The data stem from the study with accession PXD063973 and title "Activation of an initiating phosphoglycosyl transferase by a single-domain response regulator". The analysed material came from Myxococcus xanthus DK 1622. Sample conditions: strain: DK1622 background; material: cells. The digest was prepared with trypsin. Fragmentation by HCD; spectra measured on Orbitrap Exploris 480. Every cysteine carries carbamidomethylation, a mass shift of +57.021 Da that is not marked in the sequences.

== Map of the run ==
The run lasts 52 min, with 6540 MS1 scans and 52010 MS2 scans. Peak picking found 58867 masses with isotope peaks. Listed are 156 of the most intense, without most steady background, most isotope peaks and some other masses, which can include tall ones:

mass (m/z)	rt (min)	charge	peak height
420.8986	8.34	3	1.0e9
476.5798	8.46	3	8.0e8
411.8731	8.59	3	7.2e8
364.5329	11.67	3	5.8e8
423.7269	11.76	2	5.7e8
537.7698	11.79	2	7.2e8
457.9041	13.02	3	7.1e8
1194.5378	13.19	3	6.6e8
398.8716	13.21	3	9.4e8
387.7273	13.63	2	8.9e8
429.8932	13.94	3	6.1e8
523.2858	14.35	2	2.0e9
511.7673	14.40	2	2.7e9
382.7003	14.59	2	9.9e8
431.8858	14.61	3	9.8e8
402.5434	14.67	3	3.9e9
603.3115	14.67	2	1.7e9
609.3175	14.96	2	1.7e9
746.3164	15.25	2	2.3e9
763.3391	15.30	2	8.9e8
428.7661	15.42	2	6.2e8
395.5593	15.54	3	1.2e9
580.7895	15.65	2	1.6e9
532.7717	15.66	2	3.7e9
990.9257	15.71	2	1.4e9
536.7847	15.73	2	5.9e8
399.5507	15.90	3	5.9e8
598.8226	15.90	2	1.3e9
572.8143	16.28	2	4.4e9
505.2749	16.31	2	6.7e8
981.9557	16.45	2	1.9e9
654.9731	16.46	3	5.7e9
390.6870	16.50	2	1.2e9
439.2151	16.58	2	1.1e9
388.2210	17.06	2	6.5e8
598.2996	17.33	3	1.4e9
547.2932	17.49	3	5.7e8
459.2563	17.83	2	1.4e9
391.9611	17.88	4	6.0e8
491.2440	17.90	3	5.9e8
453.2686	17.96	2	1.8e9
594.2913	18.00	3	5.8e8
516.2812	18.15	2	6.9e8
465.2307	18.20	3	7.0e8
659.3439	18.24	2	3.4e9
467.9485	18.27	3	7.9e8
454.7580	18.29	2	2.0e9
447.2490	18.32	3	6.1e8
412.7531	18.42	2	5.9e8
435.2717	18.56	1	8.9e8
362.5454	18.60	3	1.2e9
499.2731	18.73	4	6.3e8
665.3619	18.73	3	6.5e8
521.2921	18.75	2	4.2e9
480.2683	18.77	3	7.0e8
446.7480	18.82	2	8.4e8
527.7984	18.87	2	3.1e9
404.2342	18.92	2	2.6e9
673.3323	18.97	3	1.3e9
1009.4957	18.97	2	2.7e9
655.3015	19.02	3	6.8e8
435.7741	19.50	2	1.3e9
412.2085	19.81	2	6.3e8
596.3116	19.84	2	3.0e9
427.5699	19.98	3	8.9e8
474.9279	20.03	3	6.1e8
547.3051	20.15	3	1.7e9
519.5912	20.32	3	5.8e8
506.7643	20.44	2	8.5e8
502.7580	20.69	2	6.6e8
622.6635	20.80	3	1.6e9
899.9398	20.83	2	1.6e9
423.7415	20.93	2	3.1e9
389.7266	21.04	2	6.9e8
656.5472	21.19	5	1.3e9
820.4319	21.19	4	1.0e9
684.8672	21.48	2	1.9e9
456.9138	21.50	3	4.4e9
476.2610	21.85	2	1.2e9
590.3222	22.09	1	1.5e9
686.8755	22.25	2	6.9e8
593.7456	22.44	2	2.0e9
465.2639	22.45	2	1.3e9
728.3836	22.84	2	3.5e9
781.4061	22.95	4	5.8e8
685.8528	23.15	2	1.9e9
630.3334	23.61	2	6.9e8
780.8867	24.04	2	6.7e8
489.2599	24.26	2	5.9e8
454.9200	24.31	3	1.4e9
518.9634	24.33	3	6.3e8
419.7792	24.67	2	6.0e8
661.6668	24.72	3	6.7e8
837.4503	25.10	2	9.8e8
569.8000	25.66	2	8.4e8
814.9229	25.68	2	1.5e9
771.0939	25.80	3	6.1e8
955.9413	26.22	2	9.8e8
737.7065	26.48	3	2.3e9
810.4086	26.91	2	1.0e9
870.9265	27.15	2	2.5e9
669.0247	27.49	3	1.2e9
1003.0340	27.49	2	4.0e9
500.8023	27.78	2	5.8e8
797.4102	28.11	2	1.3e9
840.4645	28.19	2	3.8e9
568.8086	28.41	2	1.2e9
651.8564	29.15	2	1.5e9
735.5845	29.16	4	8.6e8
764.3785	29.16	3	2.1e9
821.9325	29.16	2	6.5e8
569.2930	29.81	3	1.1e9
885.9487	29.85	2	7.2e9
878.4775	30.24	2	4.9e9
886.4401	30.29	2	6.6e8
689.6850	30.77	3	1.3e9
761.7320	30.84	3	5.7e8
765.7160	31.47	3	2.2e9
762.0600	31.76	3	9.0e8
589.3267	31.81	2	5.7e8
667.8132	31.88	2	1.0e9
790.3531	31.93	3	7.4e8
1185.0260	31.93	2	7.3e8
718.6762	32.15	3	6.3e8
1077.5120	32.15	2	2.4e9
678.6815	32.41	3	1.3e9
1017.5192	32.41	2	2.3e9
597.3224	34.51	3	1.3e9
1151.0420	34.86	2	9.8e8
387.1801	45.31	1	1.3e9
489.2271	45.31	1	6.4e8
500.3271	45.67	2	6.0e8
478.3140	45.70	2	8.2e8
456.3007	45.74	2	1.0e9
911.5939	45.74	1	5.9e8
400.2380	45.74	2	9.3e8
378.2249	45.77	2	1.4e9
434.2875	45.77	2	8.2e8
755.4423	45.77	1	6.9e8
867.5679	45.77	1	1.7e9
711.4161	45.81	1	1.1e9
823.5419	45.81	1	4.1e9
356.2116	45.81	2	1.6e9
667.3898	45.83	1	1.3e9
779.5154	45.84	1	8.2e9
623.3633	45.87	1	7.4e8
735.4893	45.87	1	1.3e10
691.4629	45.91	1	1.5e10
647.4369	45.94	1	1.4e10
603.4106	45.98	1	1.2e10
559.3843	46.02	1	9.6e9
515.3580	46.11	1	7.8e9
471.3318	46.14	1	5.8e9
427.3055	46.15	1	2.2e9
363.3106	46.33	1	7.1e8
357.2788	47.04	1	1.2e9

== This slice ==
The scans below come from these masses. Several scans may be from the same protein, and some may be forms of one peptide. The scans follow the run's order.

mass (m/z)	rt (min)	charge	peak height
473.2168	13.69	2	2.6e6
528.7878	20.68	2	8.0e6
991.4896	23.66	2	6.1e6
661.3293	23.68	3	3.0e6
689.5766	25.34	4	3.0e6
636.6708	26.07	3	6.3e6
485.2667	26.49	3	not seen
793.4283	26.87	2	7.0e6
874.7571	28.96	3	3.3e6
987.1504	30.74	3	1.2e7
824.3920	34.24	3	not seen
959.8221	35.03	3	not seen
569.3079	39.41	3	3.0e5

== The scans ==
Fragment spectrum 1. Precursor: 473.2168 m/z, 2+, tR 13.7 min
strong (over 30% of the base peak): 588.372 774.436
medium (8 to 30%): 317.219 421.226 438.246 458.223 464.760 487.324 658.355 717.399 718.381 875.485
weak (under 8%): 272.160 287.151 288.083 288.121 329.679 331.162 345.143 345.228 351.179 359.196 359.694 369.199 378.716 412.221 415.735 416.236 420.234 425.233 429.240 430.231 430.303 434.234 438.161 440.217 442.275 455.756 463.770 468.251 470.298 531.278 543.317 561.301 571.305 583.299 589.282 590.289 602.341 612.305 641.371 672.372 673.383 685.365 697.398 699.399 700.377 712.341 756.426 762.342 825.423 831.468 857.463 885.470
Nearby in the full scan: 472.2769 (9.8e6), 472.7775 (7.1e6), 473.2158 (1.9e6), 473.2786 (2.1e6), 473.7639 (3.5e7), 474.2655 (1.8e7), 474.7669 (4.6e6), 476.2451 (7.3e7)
Ions assigned: {"y6+": 658.36, "y6++": 329.68, "y5+": 561.30, "b3+": 288.08, "y3+": 345.23}
Matches: {"DGDPTDGLR": "probable, 90%"}

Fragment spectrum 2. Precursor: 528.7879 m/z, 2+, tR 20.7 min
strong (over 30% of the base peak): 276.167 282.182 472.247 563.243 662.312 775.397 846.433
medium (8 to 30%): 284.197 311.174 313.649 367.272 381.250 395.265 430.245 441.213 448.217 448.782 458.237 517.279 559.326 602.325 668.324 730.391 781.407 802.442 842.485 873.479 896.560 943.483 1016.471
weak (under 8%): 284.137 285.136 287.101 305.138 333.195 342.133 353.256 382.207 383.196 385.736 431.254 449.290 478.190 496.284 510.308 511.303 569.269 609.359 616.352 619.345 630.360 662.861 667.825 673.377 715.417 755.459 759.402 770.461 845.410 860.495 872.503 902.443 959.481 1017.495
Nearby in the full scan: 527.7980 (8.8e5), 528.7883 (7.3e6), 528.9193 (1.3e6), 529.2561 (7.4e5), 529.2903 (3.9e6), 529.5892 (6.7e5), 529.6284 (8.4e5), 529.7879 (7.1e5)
Ions assigned: {"y9++": 472.25, "y2+": 276.17, "y8+": 846.43, "y6+": 662.31, "b3+": 282.18, "y7+": 775.40, "y5+": 563.24, "y4+": 448.22, "y9+": 943.48, "internal-PALV": 381.25, "b4+": 395.27, "a4+": 367.27, "internal-ALV": 284.20, "b8+": 781.41, "b6+": 609.36}
Matches: {"LPALVDGDTR": "confident, 99%"}

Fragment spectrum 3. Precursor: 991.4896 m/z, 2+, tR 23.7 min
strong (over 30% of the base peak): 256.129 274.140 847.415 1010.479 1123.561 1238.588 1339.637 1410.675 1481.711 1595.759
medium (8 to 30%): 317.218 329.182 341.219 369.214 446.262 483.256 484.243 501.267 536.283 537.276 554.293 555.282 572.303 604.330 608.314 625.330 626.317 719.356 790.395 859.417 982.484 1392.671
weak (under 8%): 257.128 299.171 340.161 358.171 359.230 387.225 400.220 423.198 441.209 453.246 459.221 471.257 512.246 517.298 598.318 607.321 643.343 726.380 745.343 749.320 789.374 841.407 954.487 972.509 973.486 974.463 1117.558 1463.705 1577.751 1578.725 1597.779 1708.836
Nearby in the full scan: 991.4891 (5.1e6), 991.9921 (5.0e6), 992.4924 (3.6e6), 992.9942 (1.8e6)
Ions assigned: {"y13+": 1339.64, "y14+": 1410.68, "y9+": 847.42, "y16+": 1595.76, "y10+": 1010.48, "y12+": 1238.59, "y15+": 1481.71, "b3-H2O+": 256.13, "y11+": 1123.56, "b3+": 274.14, "b4-H2O+": 369.21, "y6+": 604.33, "b6-H2O+": 554.29, "b6+": 572.30, "y7+": 719.36, "b6-NH3+": 555.28, "b5-NH3+": 484.24, "b7-H2O+": 625.33, "y8+": 790.40, "y3+": 317.22, "b9+": 859.42, "y4+": 446.26, "b5-H2O+": 483.26, "b5+": 501.27, "internal-TIN": 329.18, "b7-NH3+": 626.32, "p-H2O++": 982.48, "y14-H2O+": 1392.67, "y16-NH3+": 1578.73, "b9-H2O+": 841.41, "b7+": 643.34, "b4+": 387.23, "y5+": 517.30, "b10-H2O+": 954.49, "internal-ATIN": 400.22, "internal-NAAT": 358.17, "y16-H2O+": 1577.75, "y17+": 1708.84, "y15-H2O+": 1463.71, "b11-H2O+": 1117.56, "a4+": 359.23, "y16-H2O++": 789.37, "internal-INA": 299.17, "b8-H2O+": 726.38}
Matches: {"TATINAATDLYGADSAEVAK": "confident, 99%"}

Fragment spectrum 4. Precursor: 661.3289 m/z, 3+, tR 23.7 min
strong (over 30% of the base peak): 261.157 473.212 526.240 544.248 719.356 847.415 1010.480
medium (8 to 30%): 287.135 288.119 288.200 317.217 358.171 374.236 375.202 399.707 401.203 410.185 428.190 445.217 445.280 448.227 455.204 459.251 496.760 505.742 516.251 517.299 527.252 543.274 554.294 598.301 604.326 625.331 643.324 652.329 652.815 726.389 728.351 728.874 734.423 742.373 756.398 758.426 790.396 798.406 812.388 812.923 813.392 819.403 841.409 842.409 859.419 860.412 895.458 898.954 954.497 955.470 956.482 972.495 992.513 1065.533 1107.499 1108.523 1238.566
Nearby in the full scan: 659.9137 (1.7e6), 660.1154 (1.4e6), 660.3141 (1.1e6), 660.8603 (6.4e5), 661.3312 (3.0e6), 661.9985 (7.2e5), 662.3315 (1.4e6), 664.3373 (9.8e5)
Same neutral mass as scan 3, at another charge and at about the same time. Recurring here: scan 3's b9+, y3+, y5+, y6+, y7+, y8+, y9+ and y10+.
Ions assigned: {"y9+": 847.42, "y7+": 719.36, "y10+": 1010.48, "b9+": 859.42, "y6+": 604.33, "y8+": 790.40, "internal-ATD": 288.12, "y5+": 517.30, "b9-H2O+": 841.41, "internal-ATDL": 401.20, "b10+": 972.50, "b7-H2O+": 625.33, "y10++": 505.74, "y3+": 317.22, "internal-NAAT": 358.17, "b8-H2O+": 726.39, "b6-H2O+": 554.29, "b10-H2O+": 954.50, "b10-NH3+": 955.47}
Matches: {"TATINAATDLYGADSAEVAK": "probable, 90%"}

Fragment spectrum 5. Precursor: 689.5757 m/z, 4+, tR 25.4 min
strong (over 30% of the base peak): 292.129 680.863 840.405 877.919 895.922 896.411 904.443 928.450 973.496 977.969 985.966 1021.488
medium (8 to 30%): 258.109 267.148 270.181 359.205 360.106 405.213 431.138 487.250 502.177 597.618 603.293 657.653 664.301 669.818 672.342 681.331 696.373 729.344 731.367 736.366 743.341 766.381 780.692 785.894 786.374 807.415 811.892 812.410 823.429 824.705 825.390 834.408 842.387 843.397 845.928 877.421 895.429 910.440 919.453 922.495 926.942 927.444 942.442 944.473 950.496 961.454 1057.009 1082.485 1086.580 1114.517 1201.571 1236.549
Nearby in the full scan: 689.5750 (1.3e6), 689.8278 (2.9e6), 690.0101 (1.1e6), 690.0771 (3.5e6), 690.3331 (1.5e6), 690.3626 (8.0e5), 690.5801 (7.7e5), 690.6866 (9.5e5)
Ions assigned: {"y17++": 985.97, "y15++": 840.41, "y16++": 904.44, "y16-NH3++": 895.92, "y18++": 1021.49, "y18+++": 681.33, "internal-DED": 360.11, "y7-NH3+": 927.44, "internal-DEDA": 431.14, "y19++": 1057.01, "y20++": 1114.52, "y5+": 736.37, "y17+++": 657.65, "y7+": 944.47, "y24+++": 895.43, "internal-DAA": 258.11, "y22+++": 824.71, "y14++": 811.89, "y11++": 669.82, "y21+++": 786.37, "y20+++": 743.34, "y6+": 807.42, "y22++": 1236.55, "y16+++": 603.29, "y10+": 1201.57}
Matches: {"AVIDEDAAYQGGVQHAADHAFWVER": "confident, 99%"}

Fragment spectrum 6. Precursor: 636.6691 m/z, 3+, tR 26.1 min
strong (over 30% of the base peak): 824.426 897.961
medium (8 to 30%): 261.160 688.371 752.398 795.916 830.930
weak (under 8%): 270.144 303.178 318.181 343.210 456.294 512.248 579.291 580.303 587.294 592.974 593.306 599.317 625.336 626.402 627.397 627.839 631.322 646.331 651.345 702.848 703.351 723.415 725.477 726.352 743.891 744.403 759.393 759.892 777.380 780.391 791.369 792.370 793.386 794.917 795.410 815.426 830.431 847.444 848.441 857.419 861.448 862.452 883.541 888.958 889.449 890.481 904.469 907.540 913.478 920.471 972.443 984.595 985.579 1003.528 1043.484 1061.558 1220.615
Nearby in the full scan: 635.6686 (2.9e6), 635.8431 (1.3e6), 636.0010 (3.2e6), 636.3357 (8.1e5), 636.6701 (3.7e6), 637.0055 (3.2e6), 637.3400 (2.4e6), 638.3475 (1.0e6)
Ions assigned: {"y15++": 824.43, "y16++": 897.96, "y14++": 795.92, "y12++": 688.37, "b2+": 261.16, "y13++": 752.40, "y15-H2O++": 815.43, "b3+": 318.18, "y9+": 1061.56, "y5+": 651.35, "y16-NH3++": 889.45, "y4+": 580.30, "y16-H2O++": 888.96, "y6+": 780.39, "b8+": 847.44, "y13-NH3++": 743.89}
Matches: {"IFGSQTGRPALEAYIER": "confident, 99%"}

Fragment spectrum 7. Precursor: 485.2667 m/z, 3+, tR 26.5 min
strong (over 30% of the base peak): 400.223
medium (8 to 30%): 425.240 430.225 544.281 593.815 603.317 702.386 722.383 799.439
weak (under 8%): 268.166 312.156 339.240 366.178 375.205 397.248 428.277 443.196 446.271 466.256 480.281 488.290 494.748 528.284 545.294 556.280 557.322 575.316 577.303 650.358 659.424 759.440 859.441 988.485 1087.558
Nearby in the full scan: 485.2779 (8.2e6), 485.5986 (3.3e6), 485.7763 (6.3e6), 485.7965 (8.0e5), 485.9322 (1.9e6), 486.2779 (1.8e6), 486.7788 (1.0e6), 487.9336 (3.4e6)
Ions assigned: {"y9++": 544.28, "y10++": 593.82, "y7++": 430.23, "y6+": 722.38, "y11++": 650.36, "b3+": 268.17, "y7+": 859.44, "y5+": 575.32, "y8+": 988.49, "y8++": 494.75, "y12+++": 466.26, "y4+": 446.27, "y9+": 1087.56, "internal-VEH": 366.18}
Matches: {"GPLVVEHFESALR": "confident, 99%"}
Another precursor seems to contribute: GIPVDIMPK, charge 2, m/z 485.27; its peaks: y3+ 375.21, y4+ 488.29, y5+ 603.32, y6+ 702.39, y7+ 799.44

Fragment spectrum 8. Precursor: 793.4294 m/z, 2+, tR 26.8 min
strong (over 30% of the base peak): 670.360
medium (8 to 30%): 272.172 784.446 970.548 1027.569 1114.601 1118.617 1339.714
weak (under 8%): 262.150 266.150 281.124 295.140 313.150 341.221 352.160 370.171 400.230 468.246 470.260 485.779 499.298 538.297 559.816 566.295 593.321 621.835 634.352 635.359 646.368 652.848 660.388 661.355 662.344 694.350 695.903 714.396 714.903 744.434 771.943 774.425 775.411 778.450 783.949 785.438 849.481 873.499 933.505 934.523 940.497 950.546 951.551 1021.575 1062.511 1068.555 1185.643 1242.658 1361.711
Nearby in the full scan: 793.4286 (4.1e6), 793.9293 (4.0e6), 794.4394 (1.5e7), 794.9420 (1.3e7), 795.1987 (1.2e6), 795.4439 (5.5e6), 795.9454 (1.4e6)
Ions assigned: {"y13++": 670.36, "y13+": 1339.71, "y8+": 970.55, "y9+": 1027.57, "y10+": 1114.60, "y2+": 272.17, "y6+": 774.43, "y5+": 646.37, "y12+": 1242.66, "y13-H2O++": 661.36, "y3+": 400.23, "internal-PGAS": 313.15, "y11+": 1185.64, "internal-PGASG": 370.17, "y4+": 499.30, "y8++": 485.78, "b10+": 940.50, "y11++": 593.32, "y7+": 873.50, "y12++": 621.84}
Matches: {"FVPGASGPVQFVQPR": "confident, 99%"}

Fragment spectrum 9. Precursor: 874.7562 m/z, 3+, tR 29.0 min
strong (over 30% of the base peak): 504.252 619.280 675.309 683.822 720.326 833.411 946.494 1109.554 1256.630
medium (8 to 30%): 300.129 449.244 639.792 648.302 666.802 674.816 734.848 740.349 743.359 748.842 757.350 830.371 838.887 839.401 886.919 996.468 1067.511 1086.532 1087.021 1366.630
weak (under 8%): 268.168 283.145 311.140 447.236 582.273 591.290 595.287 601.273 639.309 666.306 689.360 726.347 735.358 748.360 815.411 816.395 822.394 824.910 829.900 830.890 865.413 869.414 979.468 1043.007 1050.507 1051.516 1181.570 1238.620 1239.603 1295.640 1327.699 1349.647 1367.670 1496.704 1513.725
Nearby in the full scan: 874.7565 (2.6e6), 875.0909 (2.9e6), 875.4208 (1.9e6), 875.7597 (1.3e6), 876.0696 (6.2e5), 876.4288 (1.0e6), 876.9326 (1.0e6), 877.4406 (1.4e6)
Ions assigned: {"y7+": 720.33, "y8+": 833.41, "y6+": 619.28, "y10+": 1109.55, "b14++": 683.82, "y9+": 946.49, "b14-NH3++": 675.31, "y5+": 504.25, "y11+": 1256.63, "b13++": 648.30, "b16++": 838.89, "b10+": 996.47, "b13-NH3++": 639.79, "b15++": 757.35, "b15-NH3++": 748.84, "b14-H2O++": 674.82, "b16-NH3++": 830.37, "b11+": 1067.51, "b14+": 1366.63, "internal-ANN": 300.13, "b17-NH3++": 886.92, "internal-FY": 311.14, "y4+": 447.24, "b12++": 591.29, "b15-H2O++": 748.36, "y8-H2O+": 815.41, "y8-NH3+": 816.40, "b15+": 1513.73, "y6-H2O+": 601.27, "b12+": 1181.57, "b5+": 595.29, "b12-H2O++": 582.27, "internal-FY-CO": 283.15, "y11-NH3+": 1239.60, "y11-H2O+": 1238.62}
Matches: {"QTEVHGSSGIANNAFYLLTN[Deamidated]GGTNR": "confident, 99%"}

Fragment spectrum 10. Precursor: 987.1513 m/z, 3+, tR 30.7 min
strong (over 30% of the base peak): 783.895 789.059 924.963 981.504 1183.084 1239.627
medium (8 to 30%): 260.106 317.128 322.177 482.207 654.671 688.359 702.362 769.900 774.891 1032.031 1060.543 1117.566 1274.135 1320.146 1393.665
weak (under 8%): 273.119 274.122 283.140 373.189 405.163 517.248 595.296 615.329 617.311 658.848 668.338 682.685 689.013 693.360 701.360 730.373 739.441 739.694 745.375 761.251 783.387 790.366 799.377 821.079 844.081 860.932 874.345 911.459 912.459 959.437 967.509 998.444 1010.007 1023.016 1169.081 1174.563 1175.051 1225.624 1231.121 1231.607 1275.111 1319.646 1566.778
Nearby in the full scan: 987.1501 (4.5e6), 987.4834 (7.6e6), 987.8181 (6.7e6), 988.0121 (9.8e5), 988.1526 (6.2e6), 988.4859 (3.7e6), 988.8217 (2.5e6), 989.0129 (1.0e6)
Ions assigned: no ion series assigned
Matches: no confident match

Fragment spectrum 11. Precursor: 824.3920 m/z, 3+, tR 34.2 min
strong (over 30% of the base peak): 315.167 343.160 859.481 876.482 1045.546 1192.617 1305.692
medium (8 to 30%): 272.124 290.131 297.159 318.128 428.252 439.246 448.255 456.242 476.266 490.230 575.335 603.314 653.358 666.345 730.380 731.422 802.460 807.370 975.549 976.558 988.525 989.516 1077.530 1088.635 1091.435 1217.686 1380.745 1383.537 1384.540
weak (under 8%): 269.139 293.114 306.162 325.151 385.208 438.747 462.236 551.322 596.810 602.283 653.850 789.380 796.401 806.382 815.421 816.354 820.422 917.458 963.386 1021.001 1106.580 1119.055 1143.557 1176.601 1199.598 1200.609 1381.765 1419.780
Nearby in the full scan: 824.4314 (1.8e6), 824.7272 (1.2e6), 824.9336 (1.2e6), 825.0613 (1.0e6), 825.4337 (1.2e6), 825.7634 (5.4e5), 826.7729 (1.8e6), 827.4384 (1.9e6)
Ions assigned: {"y7+": 876.48, "a2+": 290.13, "y8+ M+1": 976.56, "y18++": 1077.53, "y8+": 975.55, "b11+ M+1": 1384.54, "y10+": 1217.69, "y9+": 1088.64, "b9+": 1091.44, "y11+": 1380.75, "b2+": 318.13, "internal-PIDFEK": 730.38, "y5+": 666.35, "y7++ M+1": 439.25, "b11+": 1383.54, "y7++": 438.75, "b8+": 963.39, "internal-PIDFE": 602.28, "y4+": 551.32, "y17++": 1021.00}
Matches: {"WMLDECGAQYEIVPIDFEKK": "confident, 99%"}
Another precursor seems to contribute: ADGVIFGEGAGVVGLMR, charge 2, m/z 824.43; its peaks: y2+ 306.16, b4+ 343.16, y4+ 476.27, y5+ 575.34, b6+ 603.31, y7+ 731.42, b8+ 789.38, y8+ 802.46, y9+ 859.48, y10+ 988.53, y11+ 1045.55, y12+ 1192.62

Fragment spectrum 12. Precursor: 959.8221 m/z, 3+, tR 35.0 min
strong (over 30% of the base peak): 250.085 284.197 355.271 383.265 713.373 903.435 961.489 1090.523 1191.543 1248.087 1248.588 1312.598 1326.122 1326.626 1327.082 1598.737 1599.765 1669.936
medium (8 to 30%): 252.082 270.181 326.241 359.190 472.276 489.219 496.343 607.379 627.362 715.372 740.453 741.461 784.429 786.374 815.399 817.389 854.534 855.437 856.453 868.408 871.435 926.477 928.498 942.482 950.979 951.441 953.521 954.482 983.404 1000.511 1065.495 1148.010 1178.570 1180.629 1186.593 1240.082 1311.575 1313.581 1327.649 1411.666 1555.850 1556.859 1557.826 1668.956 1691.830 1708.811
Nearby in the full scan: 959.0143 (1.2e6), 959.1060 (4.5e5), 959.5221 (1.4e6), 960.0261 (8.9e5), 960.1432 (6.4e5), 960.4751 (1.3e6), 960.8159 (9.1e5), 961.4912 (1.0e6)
Ions assigned: no ion series assigned
Matches: none found

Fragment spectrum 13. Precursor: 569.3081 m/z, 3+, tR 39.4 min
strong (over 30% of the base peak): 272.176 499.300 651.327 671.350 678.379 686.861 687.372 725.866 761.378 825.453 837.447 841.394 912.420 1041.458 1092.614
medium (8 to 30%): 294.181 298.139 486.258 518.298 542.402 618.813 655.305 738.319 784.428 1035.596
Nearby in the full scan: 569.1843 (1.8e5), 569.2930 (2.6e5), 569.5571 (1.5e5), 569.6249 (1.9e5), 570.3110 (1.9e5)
Ions assigned: {"y7+": 825.45, "y13-NH3++": 687.37, "y6+": 678.38, "y10+": 1092.61, "y2+": 294.18, "b5+": 486.26, "y9+": 1035.60, "y9++": 518.30, "b3-H2O+": 298.14}
Matches: {"TVDLGQGPLFAEALFK": "probable, 90%"}

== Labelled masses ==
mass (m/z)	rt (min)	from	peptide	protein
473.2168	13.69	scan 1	DGDPTDGLR	Peptidase, M4 (Thermolysin) family (Q1D8Q2) (or a close relative)
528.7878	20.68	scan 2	LPALVDGDTR	Glutathione S-transferase domain protein (Q1DEV6)
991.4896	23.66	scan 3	TATINAATDLYGADSAEVAK	Peptidase, M4 (Thermolysin) family (Q1D8Q2)
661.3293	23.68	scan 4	TATINAATDLYGADSAEVAK	Peptidase, M4 (Thermolysin) family (Q1D8Q2)
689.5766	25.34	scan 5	AVIDEDAAYQGGVQHAADHAFWVER	Non-ribosomal peptide synthase MxcG (Q1D693)
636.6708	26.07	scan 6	IFGSQTGRPALEAYIER	Glutathione S-transferase domain protein (Q1DEV6)
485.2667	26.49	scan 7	GPLVVEHFESALR	Non-ribosomal peptide synthase MxcG (Q1D693)
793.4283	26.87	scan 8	FVPGASGPVQFVQPR	Non-ribosomal peptide synthase MxcG (Q1D693)
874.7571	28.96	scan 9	QTEVHGSSGIANNAFYLLTN[Deamidated]GGTNR	Peptidase, M4 (Thermolysin) family (Q1D8Q2)
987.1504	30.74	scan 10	unknown	-
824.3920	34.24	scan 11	WMLDECGAQYEIVPIDFEKK	Glutathione S-transferase domain protein (Q1DEV6)
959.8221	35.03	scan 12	unknown	-
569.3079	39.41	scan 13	TVDLGQGPLFAEALFK	Non-ribosomal peptide synthase MxcG (Q1D693)

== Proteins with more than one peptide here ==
- Scans 1, 3, 4 and 9: 3 peptides of Peptidase, M4 (Thermolysin) family (MXAN_2754, Q1D8Q2). These scans cover residues 604-612, 633-657 and 695-714 of its 725 residues. 1 of the peptides could also come from a close relative.
- Scans 2, 6 and 11: 3 peptides of Glutathione S-transferase domain protein (MXAN_0548, Q1DEV6). These scans cover residues 16-35, 51-60 and 163-179 of its 190 residues.
- Scans 5, 7, 8 and 13: 4 peptides of Non-ribosomal peptide synthase MxcG (MXAN_3643, Q1D693). These scans cover residues 49-61, 74-88, 119-134 and 185-209 of its 1454 residues.